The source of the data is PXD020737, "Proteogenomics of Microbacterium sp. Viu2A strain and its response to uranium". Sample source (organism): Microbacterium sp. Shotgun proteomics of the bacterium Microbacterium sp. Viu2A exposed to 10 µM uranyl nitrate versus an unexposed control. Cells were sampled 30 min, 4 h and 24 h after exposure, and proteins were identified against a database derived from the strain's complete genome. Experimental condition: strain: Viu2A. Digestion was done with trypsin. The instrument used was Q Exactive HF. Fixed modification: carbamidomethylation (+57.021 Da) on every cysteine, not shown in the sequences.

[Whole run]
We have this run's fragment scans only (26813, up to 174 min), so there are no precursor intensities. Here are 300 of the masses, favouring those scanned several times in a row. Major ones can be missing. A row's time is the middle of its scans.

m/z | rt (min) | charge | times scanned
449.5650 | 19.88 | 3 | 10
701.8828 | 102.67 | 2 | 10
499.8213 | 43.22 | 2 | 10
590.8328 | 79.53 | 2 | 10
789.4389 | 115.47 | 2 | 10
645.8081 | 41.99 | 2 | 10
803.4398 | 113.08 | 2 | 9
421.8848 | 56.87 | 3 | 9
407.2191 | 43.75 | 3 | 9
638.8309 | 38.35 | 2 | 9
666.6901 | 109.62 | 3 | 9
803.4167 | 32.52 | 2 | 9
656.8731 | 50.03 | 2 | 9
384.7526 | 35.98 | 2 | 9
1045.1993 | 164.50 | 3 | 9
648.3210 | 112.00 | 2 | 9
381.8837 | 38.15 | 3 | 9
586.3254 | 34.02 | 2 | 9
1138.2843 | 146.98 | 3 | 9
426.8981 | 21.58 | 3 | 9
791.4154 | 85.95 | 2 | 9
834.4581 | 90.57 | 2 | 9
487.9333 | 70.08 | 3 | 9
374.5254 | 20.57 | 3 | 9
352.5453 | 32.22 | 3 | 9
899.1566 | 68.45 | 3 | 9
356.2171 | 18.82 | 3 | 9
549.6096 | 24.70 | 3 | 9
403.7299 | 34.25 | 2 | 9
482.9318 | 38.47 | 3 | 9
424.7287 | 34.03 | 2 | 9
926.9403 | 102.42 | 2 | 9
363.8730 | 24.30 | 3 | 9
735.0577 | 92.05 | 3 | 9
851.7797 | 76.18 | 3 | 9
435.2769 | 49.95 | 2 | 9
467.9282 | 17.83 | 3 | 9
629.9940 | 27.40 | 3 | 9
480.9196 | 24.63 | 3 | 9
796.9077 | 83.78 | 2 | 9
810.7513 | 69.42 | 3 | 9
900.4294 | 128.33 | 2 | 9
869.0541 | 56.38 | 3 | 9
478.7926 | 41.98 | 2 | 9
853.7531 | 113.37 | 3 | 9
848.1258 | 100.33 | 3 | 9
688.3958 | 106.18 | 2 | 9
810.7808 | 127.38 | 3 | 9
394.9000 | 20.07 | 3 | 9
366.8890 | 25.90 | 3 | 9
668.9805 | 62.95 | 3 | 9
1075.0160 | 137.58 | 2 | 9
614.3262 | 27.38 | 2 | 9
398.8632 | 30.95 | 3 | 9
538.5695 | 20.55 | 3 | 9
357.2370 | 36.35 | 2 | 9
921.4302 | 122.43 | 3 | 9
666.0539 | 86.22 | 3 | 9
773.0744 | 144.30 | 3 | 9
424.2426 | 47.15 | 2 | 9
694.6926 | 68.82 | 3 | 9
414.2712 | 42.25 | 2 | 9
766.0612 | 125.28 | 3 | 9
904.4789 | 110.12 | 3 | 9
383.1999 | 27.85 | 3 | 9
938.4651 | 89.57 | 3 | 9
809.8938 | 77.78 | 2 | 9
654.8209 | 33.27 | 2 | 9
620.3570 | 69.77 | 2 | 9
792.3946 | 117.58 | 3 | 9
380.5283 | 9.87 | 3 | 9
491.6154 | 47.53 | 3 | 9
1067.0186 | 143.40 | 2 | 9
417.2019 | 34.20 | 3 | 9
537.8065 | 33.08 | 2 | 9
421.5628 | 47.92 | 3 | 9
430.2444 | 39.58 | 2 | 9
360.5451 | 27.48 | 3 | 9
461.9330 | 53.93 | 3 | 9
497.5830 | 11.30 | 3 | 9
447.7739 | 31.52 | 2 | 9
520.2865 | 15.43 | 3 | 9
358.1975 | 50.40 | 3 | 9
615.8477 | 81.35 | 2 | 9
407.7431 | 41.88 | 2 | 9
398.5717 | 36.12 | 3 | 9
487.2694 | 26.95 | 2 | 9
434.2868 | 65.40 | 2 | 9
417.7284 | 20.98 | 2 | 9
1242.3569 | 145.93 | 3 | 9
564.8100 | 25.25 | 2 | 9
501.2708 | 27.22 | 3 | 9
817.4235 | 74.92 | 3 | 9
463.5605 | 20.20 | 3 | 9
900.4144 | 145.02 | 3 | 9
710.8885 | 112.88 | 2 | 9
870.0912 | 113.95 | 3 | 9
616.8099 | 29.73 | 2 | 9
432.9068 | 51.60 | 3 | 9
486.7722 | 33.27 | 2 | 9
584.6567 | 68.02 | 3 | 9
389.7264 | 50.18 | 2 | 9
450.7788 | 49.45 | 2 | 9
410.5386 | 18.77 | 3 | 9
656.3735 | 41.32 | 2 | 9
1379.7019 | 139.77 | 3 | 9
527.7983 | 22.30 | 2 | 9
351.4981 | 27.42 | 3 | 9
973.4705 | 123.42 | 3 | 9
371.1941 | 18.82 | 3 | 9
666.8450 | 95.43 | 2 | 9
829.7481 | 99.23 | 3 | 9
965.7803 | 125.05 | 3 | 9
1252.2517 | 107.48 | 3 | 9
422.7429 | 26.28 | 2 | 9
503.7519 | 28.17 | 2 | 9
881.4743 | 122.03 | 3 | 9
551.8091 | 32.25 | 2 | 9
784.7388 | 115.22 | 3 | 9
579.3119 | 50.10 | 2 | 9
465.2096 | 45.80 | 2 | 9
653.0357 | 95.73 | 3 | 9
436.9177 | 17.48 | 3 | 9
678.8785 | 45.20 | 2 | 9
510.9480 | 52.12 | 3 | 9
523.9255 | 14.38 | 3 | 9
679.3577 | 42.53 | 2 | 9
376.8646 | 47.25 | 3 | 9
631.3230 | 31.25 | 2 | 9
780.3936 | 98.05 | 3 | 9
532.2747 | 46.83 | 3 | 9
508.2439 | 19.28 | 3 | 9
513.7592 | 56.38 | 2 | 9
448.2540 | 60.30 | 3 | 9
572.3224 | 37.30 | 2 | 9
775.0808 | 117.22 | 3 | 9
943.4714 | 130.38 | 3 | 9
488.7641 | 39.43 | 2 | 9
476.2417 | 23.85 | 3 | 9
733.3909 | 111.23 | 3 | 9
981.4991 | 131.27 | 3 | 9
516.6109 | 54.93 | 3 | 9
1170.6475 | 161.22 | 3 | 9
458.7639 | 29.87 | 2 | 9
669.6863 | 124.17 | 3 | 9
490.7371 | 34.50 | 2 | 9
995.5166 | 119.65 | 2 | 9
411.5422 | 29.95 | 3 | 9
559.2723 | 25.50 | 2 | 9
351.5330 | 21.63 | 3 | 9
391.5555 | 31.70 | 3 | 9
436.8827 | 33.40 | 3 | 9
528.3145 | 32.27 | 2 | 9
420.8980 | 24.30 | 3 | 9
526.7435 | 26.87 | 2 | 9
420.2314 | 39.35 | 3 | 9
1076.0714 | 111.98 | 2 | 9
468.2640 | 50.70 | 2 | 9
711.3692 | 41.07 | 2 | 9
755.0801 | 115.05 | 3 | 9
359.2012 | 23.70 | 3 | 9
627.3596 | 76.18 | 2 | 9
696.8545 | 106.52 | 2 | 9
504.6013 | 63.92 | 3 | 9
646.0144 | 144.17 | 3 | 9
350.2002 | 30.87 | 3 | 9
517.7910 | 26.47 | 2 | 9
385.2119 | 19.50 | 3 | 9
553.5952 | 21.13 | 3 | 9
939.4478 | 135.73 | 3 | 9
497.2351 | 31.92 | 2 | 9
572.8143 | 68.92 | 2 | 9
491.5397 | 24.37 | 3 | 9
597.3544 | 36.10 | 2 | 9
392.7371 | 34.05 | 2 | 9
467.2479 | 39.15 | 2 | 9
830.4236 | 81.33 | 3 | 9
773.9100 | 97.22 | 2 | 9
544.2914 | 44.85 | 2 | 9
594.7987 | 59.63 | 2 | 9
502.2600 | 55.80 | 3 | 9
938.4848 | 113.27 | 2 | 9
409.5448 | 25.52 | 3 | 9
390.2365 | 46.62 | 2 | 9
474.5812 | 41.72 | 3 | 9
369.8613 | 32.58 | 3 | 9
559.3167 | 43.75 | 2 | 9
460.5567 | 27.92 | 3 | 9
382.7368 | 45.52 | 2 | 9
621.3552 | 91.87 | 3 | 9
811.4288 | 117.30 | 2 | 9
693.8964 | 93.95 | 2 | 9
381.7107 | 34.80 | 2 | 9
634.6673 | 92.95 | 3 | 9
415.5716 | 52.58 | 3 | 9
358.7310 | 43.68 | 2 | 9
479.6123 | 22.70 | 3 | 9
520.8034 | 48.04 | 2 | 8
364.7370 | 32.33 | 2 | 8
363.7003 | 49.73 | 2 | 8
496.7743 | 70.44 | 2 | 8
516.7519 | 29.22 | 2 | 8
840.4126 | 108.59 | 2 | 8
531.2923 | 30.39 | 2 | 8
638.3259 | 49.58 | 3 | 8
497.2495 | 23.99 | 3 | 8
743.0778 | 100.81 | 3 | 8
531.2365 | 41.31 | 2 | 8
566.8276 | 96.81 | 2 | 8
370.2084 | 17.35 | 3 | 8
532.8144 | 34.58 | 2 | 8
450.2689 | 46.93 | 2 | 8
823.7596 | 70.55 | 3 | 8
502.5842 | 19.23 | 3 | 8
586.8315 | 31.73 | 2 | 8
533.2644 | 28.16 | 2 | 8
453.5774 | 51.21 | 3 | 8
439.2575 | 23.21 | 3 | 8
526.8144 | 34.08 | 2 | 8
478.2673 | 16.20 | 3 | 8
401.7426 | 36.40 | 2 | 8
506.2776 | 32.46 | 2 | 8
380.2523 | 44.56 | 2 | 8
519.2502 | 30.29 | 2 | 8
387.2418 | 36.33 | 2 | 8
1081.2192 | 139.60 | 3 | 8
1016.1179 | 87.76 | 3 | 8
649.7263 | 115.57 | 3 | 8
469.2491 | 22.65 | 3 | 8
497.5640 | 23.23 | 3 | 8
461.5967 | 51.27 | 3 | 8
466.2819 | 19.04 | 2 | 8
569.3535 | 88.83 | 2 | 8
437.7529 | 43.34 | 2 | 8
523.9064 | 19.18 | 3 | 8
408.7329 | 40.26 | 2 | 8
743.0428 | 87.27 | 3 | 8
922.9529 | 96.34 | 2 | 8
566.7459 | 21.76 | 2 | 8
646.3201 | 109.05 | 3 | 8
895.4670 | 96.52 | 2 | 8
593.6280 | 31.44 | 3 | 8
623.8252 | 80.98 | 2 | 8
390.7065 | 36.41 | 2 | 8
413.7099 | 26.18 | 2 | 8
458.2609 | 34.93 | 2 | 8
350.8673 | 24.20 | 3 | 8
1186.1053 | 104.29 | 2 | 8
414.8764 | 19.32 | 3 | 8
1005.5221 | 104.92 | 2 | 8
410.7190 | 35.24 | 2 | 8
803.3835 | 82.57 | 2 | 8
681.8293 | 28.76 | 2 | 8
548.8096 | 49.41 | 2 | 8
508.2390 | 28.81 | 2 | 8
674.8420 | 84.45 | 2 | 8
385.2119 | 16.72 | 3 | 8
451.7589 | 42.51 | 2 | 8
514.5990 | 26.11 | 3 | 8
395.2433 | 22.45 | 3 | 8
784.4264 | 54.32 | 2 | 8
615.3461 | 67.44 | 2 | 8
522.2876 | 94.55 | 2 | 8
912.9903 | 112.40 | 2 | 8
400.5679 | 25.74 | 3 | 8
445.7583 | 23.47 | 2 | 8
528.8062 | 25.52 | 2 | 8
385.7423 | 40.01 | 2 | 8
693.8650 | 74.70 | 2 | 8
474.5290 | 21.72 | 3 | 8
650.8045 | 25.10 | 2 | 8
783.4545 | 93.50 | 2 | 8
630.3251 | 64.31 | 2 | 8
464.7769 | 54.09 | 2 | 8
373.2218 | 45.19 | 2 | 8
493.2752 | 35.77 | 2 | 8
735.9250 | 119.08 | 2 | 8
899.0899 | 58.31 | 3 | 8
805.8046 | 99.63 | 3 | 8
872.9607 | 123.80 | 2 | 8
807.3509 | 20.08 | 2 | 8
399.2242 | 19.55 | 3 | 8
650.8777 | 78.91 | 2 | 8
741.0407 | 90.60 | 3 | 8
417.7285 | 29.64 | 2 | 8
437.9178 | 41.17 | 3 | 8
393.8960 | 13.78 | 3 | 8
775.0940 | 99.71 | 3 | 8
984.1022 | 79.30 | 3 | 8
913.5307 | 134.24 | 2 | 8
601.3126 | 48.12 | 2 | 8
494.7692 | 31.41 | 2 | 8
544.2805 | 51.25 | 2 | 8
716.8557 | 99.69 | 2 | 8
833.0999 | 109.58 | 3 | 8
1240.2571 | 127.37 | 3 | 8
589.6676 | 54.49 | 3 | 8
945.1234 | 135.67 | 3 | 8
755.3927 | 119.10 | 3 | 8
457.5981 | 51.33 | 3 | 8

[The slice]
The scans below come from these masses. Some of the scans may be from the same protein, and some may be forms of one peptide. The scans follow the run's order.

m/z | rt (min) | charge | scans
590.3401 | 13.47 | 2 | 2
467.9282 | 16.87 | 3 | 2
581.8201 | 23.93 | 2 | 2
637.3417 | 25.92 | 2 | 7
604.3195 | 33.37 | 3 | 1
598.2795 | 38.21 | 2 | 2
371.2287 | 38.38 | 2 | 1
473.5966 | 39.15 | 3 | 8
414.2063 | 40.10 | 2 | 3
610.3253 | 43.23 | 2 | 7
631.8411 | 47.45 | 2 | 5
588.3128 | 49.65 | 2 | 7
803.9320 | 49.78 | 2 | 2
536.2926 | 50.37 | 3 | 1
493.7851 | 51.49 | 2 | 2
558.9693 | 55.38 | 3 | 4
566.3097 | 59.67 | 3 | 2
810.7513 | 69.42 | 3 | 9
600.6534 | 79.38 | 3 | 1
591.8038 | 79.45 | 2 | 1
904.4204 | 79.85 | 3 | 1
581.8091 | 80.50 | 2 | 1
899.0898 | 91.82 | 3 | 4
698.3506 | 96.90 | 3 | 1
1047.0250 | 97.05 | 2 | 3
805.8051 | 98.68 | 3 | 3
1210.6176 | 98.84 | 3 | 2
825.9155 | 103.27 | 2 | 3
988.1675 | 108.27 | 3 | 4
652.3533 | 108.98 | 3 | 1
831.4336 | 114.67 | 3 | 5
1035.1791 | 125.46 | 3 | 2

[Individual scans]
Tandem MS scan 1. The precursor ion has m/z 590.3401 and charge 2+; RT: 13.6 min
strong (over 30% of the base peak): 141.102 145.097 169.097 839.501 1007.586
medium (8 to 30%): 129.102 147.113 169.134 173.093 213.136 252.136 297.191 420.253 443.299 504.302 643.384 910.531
Peptide matches:
  ATPAPVEAPAKK: 0.99
Source protein: Large ribosomal subunit protein uL29 (rpmC, A0A4Y4B184, Microbacterium maritypicum)
Annotation: y1-H2O 129.102, int. PA-CO 141.102, a2 145.097, y1 147.113, int. PA 169.097, b2 173.093, b3-H2O 252.136, int. PAK 297.191, y8++ 420.253, y4 443.299, y10++ 504.302, y6 643.384, y8 839.501, y9 910.531, y10 1007.586

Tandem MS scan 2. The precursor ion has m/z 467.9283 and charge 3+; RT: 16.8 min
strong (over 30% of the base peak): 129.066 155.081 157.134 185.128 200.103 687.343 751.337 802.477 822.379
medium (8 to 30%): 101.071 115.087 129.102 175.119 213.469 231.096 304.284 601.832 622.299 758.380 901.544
Peptide matches:
  AGAATEVELKERK: 0.90
Source protein: Chaperonin GroEL (groL, A0ACD4B3T3, Microbacterium maritypicum)
Annotation: a2 101.071, b2 129.066, y1-H2O 129.102, b3 200.103, y10++ 601.832, y6 802.477, y7 901.544

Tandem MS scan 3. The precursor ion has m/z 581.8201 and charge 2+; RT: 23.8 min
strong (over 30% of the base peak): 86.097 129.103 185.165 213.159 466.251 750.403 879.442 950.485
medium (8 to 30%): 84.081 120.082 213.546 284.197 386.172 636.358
Peptide matches:
  IVAENAVPHGR: 0.99
Source protein: Homoserine kinase (thrB, A0AAJ5V917, Microbacterium maritypicum)
Annotation: imm(L/I) 86.097, a2 185.165, b2 213.159, b3 284.197, y4 466.251, y6 636.358, y7 750.403, y8 879.442, y9 950.485

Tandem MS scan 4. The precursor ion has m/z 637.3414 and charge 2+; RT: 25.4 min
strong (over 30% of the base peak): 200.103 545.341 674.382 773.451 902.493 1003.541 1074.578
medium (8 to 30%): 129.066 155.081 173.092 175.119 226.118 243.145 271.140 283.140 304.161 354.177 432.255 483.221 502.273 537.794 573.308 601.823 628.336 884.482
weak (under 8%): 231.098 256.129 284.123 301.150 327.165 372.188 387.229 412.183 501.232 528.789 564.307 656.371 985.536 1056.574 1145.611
Against scan 2, this peptide measures about 128.09 Da lighter. The peaks in common include scan 2's b2 and b3. Shifted by that mass, divided by the ion's charge: that scan's y6 to 674.382 (y5 here), y7 to 773.451 (y6 here), y10++ to 537.794 (y9++ here).
Peptide matches:
  AGAATEVELKER: 0.99
Source protein: Chaperonin GroEL (groL, A0ACD4B3T3, Microbacterium maritypicum)
Annotation: b2 129.066, int. AT-H2O 155.081, int. AT 173.092, y1 175.119, b3 200.103, int. TE 231.098, a4 243.145, b4 271.140, int. GAAT 301.150, y2 304.161, b5-H2O 354.177, b5 372.188, y6++ 387.229, y3 432.255, b6-H2O 483.221, b6 501.232, y8++ 502.273, y9-H2O++ 528.789, y9++ 537.794, y4 545.341, y10-H2O++ 564.307, y10++ 573.308, y11++ 601.823, precursor-H2O++ 628.336, y5-H2O 656.371, y5 674.382, y6 773.451, y7-H2O 884.482, y7 902.493, y8-H2O 985.536, y8 1003.541, y9-H2O 1056.574, y9 1074.578, y10 1145.611

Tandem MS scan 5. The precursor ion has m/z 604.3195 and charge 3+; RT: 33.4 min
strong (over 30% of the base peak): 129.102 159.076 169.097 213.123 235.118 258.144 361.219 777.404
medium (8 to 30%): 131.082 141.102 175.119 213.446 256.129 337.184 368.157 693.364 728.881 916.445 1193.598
Peptide matches: none found

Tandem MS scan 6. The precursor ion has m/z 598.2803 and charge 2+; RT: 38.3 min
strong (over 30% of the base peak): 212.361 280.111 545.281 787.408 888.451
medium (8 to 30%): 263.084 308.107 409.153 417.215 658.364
Peptide matches:
  CFTELQQNR: 0.99
Source protein: Dehydrogenase (F6W70_12240, A0AAD3X0S0, Microbacterium maritypicum)
Annotation: a2 280.111, b2 308.107, b3 409.153, y4 545.281, y5 658.364, y6 787.408, y7 888.451

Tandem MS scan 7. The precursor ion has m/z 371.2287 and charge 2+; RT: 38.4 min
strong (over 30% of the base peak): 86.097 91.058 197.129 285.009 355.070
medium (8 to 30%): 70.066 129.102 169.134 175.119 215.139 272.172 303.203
Peptide matches:
  ELPVVGK: 0.60
  none of these: 0.40
Source protein: DUF808 family protein (F6W70_00160, A0AAD3X292, Microbacterium maritypicum), if the peptide is right
Annotation: imm(P) 70.066, imm(L/I) 86.097, y1-H2O 129.102, a2 215.139, y3 303.203

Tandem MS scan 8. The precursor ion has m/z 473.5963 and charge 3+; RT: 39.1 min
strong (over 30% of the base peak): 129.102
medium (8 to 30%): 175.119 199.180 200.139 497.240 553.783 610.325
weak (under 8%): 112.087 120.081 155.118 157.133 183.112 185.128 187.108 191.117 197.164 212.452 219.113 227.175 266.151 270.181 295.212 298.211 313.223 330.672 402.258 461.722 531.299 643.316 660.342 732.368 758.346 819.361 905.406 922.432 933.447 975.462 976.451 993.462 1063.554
Peptide matches:
  AKIIAFDEEARR: 0.99
Source protein: Chaperonin GroEL (groL, A0ACD4B3T3, Microbacterium maritypicum)
Annotation: imm(R-NH3) 112.087, imm(F) 120.081, int. IA-CO 157.133, y1 175.119, b2-NH3 183.112, int. IA 185.128, int. AF-CO 191.117, int. II-CO 199.180, b2 200.139, int. AF 219.113, int. II 227.175, y4++ 266.151, b3-H2O 295.212, int. IIA 298.211, b3 313.223, y5++ 330.672, y3 402.258, y7++ 461.722, y8++ 497.240, y4 531.299, y9++ 553.783, y10++ 610.325, y5-NH3 643.316, y5 660.342, y6-NH3 758.346, y7-NH3 905.406, y7 922.432, y8-H2O 975.462, y8-NH3 976.451

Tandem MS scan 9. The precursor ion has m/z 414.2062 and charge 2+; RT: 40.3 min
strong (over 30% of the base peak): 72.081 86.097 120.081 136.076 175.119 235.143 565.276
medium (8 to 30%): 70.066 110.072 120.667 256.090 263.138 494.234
Peptide matches:
  VYAFGDR: 0.98
Source protein: 3-hydroxybenzoate 4-monooxygenase (F6W70_14600, A0AAD3ZYF2, Microbacterium maritypicum)
Annotation: imm(V) 72.081, imm(F) 120.081, imm(Y) 136.076, y1 175.119, a2 235.143, b2 263.138, y4 494.234, y5 565.276

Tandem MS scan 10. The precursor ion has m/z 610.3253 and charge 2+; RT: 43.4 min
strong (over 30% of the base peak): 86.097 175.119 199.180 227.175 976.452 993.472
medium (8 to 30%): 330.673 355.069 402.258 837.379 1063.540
Relative to scan 8, the neutral mass is about 199.13 Da lighter. Shared peaks include scan 8's y1, y3 and y5++.
Peptide matches:
  IIAFDEEARR: 0.90
Source protein: Chaperonin GroEL (groL, A0ACD4B3T3, Microbacterium maritypicum)
Annotation: imm(L/I) 86.097, y1 175.119, a2 199.180, b2 227.175, y5++ 330.673, y3 402.258, y8-NH3 976.452, y8 993.472

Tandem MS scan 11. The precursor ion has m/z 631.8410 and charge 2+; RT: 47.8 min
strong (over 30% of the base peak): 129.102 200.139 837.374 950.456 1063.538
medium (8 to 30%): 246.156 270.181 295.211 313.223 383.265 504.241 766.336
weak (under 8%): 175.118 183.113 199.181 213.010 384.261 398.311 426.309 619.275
Relative to scan 8, this peptide measures about 156.10 Da lighter. Recurring here: scan 8's b2, b3 and y1. Moved by the same mass: that scan's y3 to 246.156 (y2 here), y5 to 504.241 (y4 here), y7 to 766.336 (y6 here).
Peptide matches:
  AKIIAFDEEAR: 0.99
Source protein: Chaperonin GroEL (groL, A0ACD4B3T3, Microbacterium maritypicum)
Annotation: y1 175.118, b2-NH3 183.113, b2 200.139, y2 246.156, b3-H2O 295.211, b3 313.223, a4 398.311, b4 426.309, y4 504.241, y6 766.336, y7 837.374, y8 950.456, y9 1063.538

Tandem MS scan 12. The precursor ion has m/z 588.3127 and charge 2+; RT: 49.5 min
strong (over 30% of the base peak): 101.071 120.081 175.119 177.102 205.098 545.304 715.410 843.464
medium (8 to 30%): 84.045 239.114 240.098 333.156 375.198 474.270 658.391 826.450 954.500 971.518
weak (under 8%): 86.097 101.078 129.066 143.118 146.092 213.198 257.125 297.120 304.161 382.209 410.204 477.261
Peptide matches:
  GFQQGIAVAER: 0.99
Source protein: Dihydrolipoyl dehydrogenase (pdhD, A0A4Y4B627, Microbacterium maritypicum)
Annotation: imm(E-H2O) 84.045, imm(L/I) 86.097, imm(Q) 101.071, imm(F) 120.081, y1 175.119, a2 177.102, b2 205.098, int. QQ 257.125, y2 304.161, b3 333.156, y3 375.198, y4 474.270, y9-H2O++ 477.261, y5 545.304, y6 658.391, y7 715.410, y8-NH3 826.450, y8 843.464, y9-NH3 954.500, y9 971.518

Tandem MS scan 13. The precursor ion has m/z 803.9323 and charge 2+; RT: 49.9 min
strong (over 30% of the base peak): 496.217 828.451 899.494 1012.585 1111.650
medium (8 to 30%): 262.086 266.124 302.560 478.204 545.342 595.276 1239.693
Peptide matches:
  ETHQVLAPADGIVTR: 0.90
Source protein: Thymidine phosphorylase (NMQ05_06255, A0ACD4B9M8, Microbacterium maritypicum)
Annotation: int. HQ 266.124, b4-H2O 478.204, b4 496.217, y5 545.342, b5 595.276, y8 828.451, y9 899.494, y10 1012.585, y11 1111.650, y12 1239.693

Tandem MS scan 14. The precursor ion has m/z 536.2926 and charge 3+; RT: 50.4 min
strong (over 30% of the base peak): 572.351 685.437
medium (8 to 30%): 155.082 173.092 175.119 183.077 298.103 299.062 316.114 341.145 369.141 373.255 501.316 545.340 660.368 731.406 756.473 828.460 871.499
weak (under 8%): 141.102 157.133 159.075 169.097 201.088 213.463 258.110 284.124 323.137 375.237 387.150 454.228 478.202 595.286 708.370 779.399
The same neutral mass as scan 13, in a different charge state. The peaks in common include scan 13's b5, y5 and y8.
Peptide matches:
  ETHQVLAPADGIVTR: 0.99
Source protein: Thymidine phosphorylase (NMQ05_06255, A0ACD4B9M8, Microbacterium maritypicum)
Annotation: y1 175.119, y3 375.237, b4-H2O 478.202, y5 545.340, b5 595.286, y6 660.368, b6 708.370, y7 731.406, b7 779.399, y8 828.460
Likely co-fragmented peptide: EADAIAQVVR (2+), giving b2 201.088, b3 316.114, y3 373.255, b4 387.150, y4 501.316, y5 572.351, y6 685.437, y7 756.473, y8 871.499

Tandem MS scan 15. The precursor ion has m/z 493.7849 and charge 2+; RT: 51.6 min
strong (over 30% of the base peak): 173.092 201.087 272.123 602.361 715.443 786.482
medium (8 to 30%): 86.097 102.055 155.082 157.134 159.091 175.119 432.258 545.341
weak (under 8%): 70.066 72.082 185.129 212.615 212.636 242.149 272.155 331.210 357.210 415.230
Peptide matches:
  AEALGLTGVR: 0.99
Source protein: Isoleucine--tRNA ligase (ileS, A0ACD4BAE7, Microbacterium maritypicum)
Annotation: imm(V) 72.082, imm(L/I) 86.097, imm(E) 102.055, int. AL-CO 157.134, a2 173.092, y1 175.119, int. AL 185.129, b2 201.087, int. ALG 242.149, b3 272.123, y3 331.210, y4-NH3 415.230, y4 432.258, y5 545.341, y6 602.361, y7 715.443, y8 786.482

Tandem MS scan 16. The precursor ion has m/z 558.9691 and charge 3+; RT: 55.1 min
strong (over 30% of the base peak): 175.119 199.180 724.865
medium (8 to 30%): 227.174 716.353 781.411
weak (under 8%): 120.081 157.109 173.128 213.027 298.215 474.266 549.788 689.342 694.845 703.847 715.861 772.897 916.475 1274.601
Peptide matches:
  IIAFDEEARRGLER: 0.90
Source protein: Chaperonin GroEL (groL, A0ACD4B3T3, Microbacterium maritypicum)
Annotation: imm(F) 120.081, y1-H2O 157.109, y1 175.119, a2 199.180, b2 227.174, b3 298.215, y4 474.266, y9-NH3++ 549.788, b6 689.342, y12-H2O++ 715.861, y12-NH3++ 716.353, y12++ 724.865, y13-NH3++ 772.897, y13++ 781.411

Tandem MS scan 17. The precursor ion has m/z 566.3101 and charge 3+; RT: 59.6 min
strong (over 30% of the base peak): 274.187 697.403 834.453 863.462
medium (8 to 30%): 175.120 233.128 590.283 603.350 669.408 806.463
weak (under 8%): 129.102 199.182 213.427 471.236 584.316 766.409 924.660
Peptide matches:
  RANEILHPYTLDVR: 0.99
Source protein: 3-hydroxybenzoate 4-monooxygenase (F6W70_14600, A0AAD3ZYF2, Microbacterium maritypicum)
Annotation: y1 175.120, y2 274.187, b4 471.236, b5 584.316, int. PYTLD 590.283, y5 603.350, a6 669.408, b6 697.403, y6 766.409, a7 806.463, b7 834.453, y7 863.462

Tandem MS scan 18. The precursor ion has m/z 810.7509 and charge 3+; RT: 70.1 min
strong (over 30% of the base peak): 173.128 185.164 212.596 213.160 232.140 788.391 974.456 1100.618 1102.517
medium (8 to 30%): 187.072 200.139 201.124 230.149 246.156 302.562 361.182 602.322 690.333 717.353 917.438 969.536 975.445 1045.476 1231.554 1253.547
Peptide matches:
  VIVTKDETTIVEGAGEADQIEGR: 0.99
Source protein: Chaperonin GroEL (groL, A0ACD4B3T3, Microbacterium maritypicum)
Annotation: int. VT-CO 173.128, a2 185.164, int. EG 187.072, int. VT 201.124, b2 213.160, int. TK 230.149, y2 232.140, y3 361.182, y5 602.322, y6 717.353, y7 788.391, y8 917.438, b9-H2O 969.536, y9 974.456, b10 1100.618, y11 1102.517, y12 1231.554

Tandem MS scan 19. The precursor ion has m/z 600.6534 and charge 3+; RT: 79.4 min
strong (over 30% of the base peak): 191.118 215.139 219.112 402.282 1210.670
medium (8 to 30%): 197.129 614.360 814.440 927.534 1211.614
Peptide matches:
  FAASAAAPWLEAPDVRK: 0.90
Source protein: phosphoserine transaminase (F6W70_04055, A0AAD3ZZJ2, Microbacterium maritypicum)
Annotation: a2 191.118, b2 219.112, y3 402.282, y5 614.360, y7 814.440, y8 927.534, y10 1210.670

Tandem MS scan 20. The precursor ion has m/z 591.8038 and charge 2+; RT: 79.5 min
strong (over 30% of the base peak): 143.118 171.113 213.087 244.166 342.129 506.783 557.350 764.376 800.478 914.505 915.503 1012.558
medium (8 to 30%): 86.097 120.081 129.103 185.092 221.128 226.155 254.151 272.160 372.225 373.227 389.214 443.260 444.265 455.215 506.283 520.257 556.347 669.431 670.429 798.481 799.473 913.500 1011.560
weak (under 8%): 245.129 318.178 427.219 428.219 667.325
Peptide matches:
  VATFPFMANGK: 0.99
Source protein: Dihydrolipoyl dehydrogenase (lpdA, A0ACD4B9U1, Microbacterium maritypicum)
Annotation: imm(F) 120.081, y1-H2O 129.103, a2 143.118, b2 171.113, a3 244.166, b3-H2O 254.151, b3 272.160, y3 318.178, y4 389.214, y5 520.257, y6 667.325, y7 764.376

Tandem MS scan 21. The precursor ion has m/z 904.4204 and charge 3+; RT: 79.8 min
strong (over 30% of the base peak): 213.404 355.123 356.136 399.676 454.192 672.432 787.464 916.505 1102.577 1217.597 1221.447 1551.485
Peptide matches:
  EGADVAIAHM[Oxidation]PEEQDDAEDTLALVR: 0.60
  none of these: 0.40
Source protein: NAD(P)-dependent oxidoreductase (F6W70_02500, A0A4Y4B7C3, Microbacterium maritypicum), if the peptide is right
Annotation: b4-H2O 355.123, int. AHM[Oxidation] 356.136, b5-H2O 454.192, y6 672.432, y7 787.464, y8 916.505, y10 1102.577, y11 1217.597

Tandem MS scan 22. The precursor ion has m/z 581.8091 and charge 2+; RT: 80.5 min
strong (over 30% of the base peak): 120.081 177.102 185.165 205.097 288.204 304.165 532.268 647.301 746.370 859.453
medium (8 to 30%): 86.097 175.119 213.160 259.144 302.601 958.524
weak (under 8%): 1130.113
Peptide matches:
  GFVIVDEDLR: 0.99
Source protein: Dihydrolipoyl dehydrogenase (pdhD, A0A4Y4B627, Microbacterium maritypicum)
Annotation: imm(L/I) 86.097, imm(F) 120.081, y1 175.119, a2 177.102, int. VI-CO 185.165, b2 205.097, int. VI 213.160, y2 288.204, b3 304.165, y4 532.268, y5 647.301, y6 746.370, y7 859.453, y8 958.524

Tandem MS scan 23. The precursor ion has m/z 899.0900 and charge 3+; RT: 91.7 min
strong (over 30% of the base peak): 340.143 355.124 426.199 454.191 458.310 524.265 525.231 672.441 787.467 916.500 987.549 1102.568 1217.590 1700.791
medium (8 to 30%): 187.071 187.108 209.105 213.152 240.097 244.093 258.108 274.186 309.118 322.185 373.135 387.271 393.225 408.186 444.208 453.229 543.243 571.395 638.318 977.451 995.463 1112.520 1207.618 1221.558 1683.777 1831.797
Peptide matches:
  EGADVAIAHMPEEQDDAEDTLALVR: 0.99
Source protein: NAD(P)-dependent oxidoreductase (F6W70_02500, A0A4Y4B7C3, Microbacterium maritypicum)
Annotation: b2 187.071, int. AH 209.105, b3-H2O 240.097, int. QD 244.093, b3 258.108, y2 274.186, int. IAH 322.185, int. AHM 340.143, b4-H2O 355.124, b4 373.135, y3 387.271, int. AIAH 393.225, int. IAHM 453.229, b5-H2O 454.191, y4 458.310, b6-H2O 525.231, b6 543.243, y5 571.395, b7-H2O 638.318, y6 672.441, y7 787.467, y8 916.500, b10-H2O 977.451, y9 987.549, b10 995.463, y10 1102.568, y20++ 1112.520, y11 1217.590, b12 1221.558, y15-NH3 1683.777, y15 1700.791

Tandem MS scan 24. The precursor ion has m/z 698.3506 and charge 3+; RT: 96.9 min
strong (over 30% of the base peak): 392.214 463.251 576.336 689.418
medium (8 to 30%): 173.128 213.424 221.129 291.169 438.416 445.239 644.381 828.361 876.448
Peptide matches:
  ADGQVEEVTFDNVIIATGSK: 0.90
Source protein: Dihydrolipoyl dehydrogenase (lpdA, A0ACD4B9U1, Microbacterium maritypicum)
Annotation: y3 291.169, y4 392.214, y5-H2O 445.239, y5 463.251, y6 576.336, y7 689.418

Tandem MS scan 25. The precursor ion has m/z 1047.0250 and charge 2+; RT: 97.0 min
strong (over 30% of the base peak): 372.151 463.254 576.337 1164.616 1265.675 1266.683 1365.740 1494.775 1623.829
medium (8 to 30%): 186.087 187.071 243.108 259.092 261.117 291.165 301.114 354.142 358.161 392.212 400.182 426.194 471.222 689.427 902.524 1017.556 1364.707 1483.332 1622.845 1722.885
Same neutral mass as scan 24, at another charge and at about the same time. The peaks in common include that scan's y3, y4, y5, y6 and y7.
Peptide matches:
  ADGQVEEVTFDNVIIATGSK: 0.99
Source protein: Dihydrolipoyl dehydrogenase (lpdA, A0ACD4B9U1, Microbacterium maritypicum)
Annotation: int. GQ 186.087, b2 187.071, int. EE 259.092, y3 291.165, int. DGQ 301.114, b4-H2O 354.142, int. VEE 358.161, b4 372.151, y4 392.212, int. DGQV 400.182, y5 463.254, b5 471.222, y6 576.337, y7 689.427, y9 902.524, y10 1017.556, y11 1164.616, y12 1265.675, y15 1622.845

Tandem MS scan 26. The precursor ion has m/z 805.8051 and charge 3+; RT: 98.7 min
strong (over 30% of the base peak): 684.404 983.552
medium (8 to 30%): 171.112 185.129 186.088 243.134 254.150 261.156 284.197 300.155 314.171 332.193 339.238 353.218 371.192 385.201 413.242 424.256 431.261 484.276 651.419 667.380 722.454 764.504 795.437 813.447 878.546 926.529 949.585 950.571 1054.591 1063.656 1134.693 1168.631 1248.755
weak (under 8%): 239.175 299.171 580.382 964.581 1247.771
Peptide matches:
  VAIEAPLKQIALNAGLEPGVVANK: 0.99
Source protein: Chaperonin GroEL (groL, A0ACD4B3T3, Microbacterium maritypicum)
Annotation: b2 171.112, int. AI 185.129, int. NA 186.088, int. IE 243.134, int. PGV 254.150, y2 261.156, b3 284.197, int. ALN 299.171, int. GLE 300.155, int. AIE 314.171, y3 332.193, int. PLK 339.238, int. PGVV 353.218, int. AGLE 371.192, b4 413.242, int. PGVVA 424.256, y4 431.261, b5 484.276, int. PLKQI 580.382, int. PLKQIA 651.419, y7-NH3 667.380, y7 684.404, y8-H2O 795.437, y8 813.447, y9 926.529, b9 950.571, y10 983.552, y11 1054.591, b10 1063.656, b11 1134.693, y12 1168.631, b12 1247.771

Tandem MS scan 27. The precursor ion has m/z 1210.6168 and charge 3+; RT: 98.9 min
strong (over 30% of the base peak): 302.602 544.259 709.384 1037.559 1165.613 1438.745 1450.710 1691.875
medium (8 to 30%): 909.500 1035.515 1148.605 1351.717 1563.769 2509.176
Peptide matches:
  VSDEIIADGAATHGLLGASVQDASSVQGATVSGAYIAK: 0.60
  none of these: 0.40
Source protein: PDZ domain-containing protein (F6W70_05680, A0AAD3ZZU9, Microbacterium maritypicum), if the peptide is right
Annotation: b5 544.259, y7 709.384, y9 909.500, y11 1037.559, y12 1165.613, y14 1351.717, y15 1438.745, b15 1450.710

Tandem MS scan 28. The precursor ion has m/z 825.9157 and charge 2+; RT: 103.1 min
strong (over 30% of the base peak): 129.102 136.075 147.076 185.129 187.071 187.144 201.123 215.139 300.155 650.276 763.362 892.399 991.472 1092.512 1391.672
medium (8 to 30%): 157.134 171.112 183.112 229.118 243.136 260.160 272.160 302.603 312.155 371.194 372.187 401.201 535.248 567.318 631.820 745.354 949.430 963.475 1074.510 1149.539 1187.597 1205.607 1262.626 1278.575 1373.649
Peptide matches:
  GGKEYDIEVTLGELAG: 0.99
Source protein: PDZ domain-containing protein (F6W70_05680, A0AAD3ZZU9, Microbacterium maritypicum)
Annotation: imm(Y) 136.075, y2 147.076, int. LA-CO 157.134, int. LG 171.112, int. VT-H2O 183.112, int. LA 185.129, int. GE 187.071, int. TL-CO 187.144, int. VT 201.123, int. TL 215.139, int. DI 229.118, y3 260.160, int. TLG 272.160, int. LGE 300.155, y4-H2O 371.194, b4 372.187, int. TLGE 401.201, b5 535.248, b12++ 631.820, b6 650.276, b7-H2O 745.354, b7 763.362, b8 892.399, a9 963.475, b9 991.472, b10-H2O 1074.510, b10 1092.512, b11-H2O 1187.597, b11 1205.607, b12 1262.626, b13-H2O 1373.649, b13 1391.672

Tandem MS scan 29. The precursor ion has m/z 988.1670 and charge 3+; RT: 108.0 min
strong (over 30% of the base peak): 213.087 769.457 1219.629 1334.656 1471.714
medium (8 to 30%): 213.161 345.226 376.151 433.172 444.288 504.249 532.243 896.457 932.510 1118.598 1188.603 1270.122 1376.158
Peptide matches:
  IVPDYGVEFTGLTVHDTGEYPVEVGIR: 0.90
Source protein: 3-hydroxybenzoate 4-monooxygenase (F6W70_14600, A0AAD3ZYF2, Microbacterium maritypicum)
Annotation: int. PD 213.087, b2 213.161, y3 345.226, int. PDY 376.151, int. PDYG 433.172, y4 444.288, int. PDYGV 532.243, y7 769.457, y8 932.510, y10 1118.598, y11 1219.629, y12 1334.656, y13 1471.714

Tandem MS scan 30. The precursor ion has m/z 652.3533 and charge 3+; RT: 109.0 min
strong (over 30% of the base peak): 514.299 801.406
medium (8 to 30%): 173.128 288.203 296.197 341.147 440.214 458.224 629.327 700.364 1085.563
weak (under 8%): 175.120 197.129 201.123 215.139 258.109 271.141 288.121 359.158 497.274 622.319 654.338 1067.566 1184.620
Peptide matches:
  AGETVITVVGNLTADPELR: 0.99
Source protein: Single-stranded DNA-binding protein (NMQ05_17920, A0ACD4B6E4, Microbacterium maritypicum)
Annotation: int. TV-CO 173.128, y1 175.120, int. IT-H2O 197.129, int. TV 201.123, int. IT 215.139, b3 258.109, int. VGN 271.141, int. GET 288.121, y2 288.203, b4-H2O 341.147, b4 359.158, b5-H2O 440.214, b5 458.224, y4-NH3 497.274, y4 514.299, y5 629.327, y6 700.364, y7 801.406, y10 1085.563, y11 1184.620

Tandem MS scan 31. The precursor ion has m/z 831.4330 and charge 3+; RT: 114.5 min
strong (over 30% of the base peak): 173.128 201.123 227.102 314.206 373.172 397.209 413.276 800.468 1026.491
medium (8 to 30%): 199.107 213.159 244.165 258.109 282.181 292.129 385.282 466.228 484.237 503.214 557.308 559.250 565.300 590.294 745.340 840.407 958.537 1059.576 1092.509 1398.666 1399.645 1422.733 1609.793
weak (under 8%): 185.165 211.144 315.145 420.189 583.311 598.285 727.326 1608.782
Peptide matches:
  AVYQQPFEEIEVTSAPALFQPK: 0.90
Source protein: 3-hydroxybenzoate 4-monooxygenase (F6W70_14600, A0AAD3ZYF2, Microbacterium maritypicum)
Annotation: y2 244.165, b5 590.294, y7 800.468, y9 958.537, y10 1059.576, b9 1092.509
Likely co-fragmented peptide: SILVVPLGESVPDEQKEIWPEQ (3+), giving b2 201.123, b3 314.206, y3 373.172, b4 413.276, y4 559.250

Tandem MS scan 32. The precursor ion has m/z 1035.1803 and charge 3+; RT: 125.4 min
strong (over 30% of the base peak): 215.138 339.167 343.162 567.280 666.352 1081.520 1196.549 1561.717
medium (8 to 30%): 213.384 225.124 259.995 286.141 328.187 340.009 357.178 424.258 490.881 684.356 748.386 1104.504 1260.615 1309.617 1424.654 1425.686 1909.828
Peptide matches:
  ELGGLDVLVLNAGYQHDIDGFETLETER: 0.90
Source protein: NAD(P)-dependent oxidoreductase (F6W70_02500, A0A4Y4B7C3, Microbacterium maritypicum)
Annotation: a2 215.138, b2-H2O 225.124, int. GLD 286.141, int. LDV 328.187, b4-H2O 339.167, int. GGLD 343.162, b4 357.178, b6-H2O 567.280, b7-H2O 666.352, b7 684.356, y6 748.386, y9 1081.520, y19++ 1104.504, y10 1196.549, y11 1309.617, y12 1424.654, y13 1561.717

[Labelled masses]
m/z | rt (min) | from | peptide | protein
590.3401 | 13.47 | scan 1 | ATPAPVEAPAKK | rpmC
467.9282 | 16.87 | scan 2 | AGAATEVELKERK | groL
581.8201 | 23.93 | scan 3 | IVAENAVPHGR | thrB
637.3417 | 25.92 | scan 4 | AGAATEVELKER | groL
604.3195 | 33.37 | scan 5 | unlabelled | -
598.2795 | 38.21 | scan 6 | CFTELQQNR | Dehydrogenase (A0AAD3X0S0)
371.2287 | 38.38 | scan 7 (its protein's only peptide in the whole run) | ELPVVGK (uncertain) | DUF808 family protein (A0AAD3X292), if the peptide is right (rests on one peptide)
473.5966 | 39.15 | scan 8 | AKIIAFDEEARR | groL
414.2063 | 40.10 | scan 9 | VYAFGDR | 3-hydroxybenzoate 4-monooxygenase (A0AAD3ZYF2)
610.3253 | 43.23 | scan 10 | IIAFDEEARR | groL
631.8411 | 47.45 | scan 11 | AKIIAFDEEAR | groL
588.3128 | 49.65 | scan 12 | GFQQGIAVAER | pdhD
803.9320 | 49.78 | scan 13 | ETHQVLAPADGIVTR | Thymidine phosphorylase (A0ACD4B9M8)
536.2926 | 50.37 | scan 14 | ETHQVLAPADGIVTR | Thymidine phosphorylase (A0ACD4B9M8)
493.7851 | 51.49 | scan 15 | AEALGLTGVR | ileS
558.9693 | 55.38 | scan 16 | IIAFDEEARRGLER | groL
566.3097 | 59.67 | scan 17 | RANEILHPYTLDVR | 3-hydroxybenzoate 4-monooxygenase (A0AAD3ZYF2)
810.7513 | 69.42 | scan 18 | VIVTKDETTIVEGAGEADQIEGR | groL
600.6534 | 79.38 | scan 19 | FAASAAAPWLEAPDVRK | phosphoserine transaminase (A0AAD3ZZJ2)
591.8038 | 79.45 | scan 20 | VATFPFMANGK | lpdA
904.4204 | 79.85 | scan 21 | EGADVAIAHM[Oxidation]PEEQDDAEDTLALVR (uncertain) | NAD(P)-dependent oxidoreductase (A0A4Y4B7C3), if the peptide is right
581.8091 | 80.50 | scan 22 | GFVIVDEDLR | pdhD
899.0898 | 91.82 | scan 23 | EGADVAIAHMPEEQDDAEDTLALVR | NAD(P)-dependent oxidoreductase (A0A4Y4B7C3)
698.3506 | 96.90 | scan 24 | ADGQVEEVTFDNVIIATGSK | lpdA
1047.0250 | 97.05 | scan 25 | ADGQVEEVTFDNVIIATGSK | lpdA
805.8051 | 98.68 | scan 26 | VAIEAPLKQIALNAGLEPGVVANK | groL
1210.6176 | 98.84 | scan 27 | VSDEIIADGAATHGLLGASVQDASSVQGATVSGAYIAK (uncertain) | PDZ domain-containing protein (A0AAD3ZZU9), if the peptide is right
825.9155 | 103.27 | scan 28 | GGKEYDIEVTLGELAG | PDZ domain-containing protein (A0AAD3ZZU9)
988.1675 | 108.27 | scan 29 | IVPDYGVEFTGLTVHDTGEYPVEVGIR | 3-hydroxybenzoate 4-monooxygenase (A0AAD3ZYF2)
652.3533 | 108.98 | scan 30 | AGETVITVVGNLTADPELR | Single-stranded DNA-binding protein (A0ACD4B6E4)
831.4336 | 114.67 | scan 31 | AVYQQPFEEIEVTSAPALFQPK | 3-hydroxybenzoate 4-monooxygenase (A0AAD3ZYF2)
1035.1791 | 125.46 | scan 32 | ELGGLDVLVLNAGYQHDIDGFETLETER | NAD(P)-dependent oxidoreductase (A0A4Y4B7C3)

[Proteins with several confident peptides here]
- Scans 2, 4, 8, 10, 11, 16, 18 and 26: 8 peptides of Chaperonin GroEL (groL, A0ACD4B3T3, Microbacterium maritypicum). These scans cover residues 2-17, 321-343, 379-391 and 443-466 of its 539 residues.
- Scans 9, 17, 29 and 31: 4 peptides of 3-hydroxybenzoate 4-monooxygenase (F6W70_14600, A0AAD3ZYF2, Microbacterium maritypicum). These scans cover residues 158-184, 295-308, 492-498 and 532-553 of its 623 residues.
- Scans 12 and 22: 2 peptides of Dihydrolipoyl dehydrogenase (pdhD, A0A4Y4B627, Microbacterium maritypicum). These scans cover residues 282-291 and 313-323 of its 457 residues.
- Scans 20, 24 and 25: 2 peptides of Dihydrolipoyl dehydrogenase (lpdA, A0ACD4B9U1, Microbacterium maritypicum). These scans cover residues 126-145 and 375-385 of its 465 residues.
- Scans 23 and 32: 2 peptides of NAD(P)-dependent oxidoreductase (F6W70_02500, A0A4Y4B7C3, Microbacterium maritypicum). These scans cover residues 73-97 and 126-153 of its 294 residues. Scan 21 may belong here too.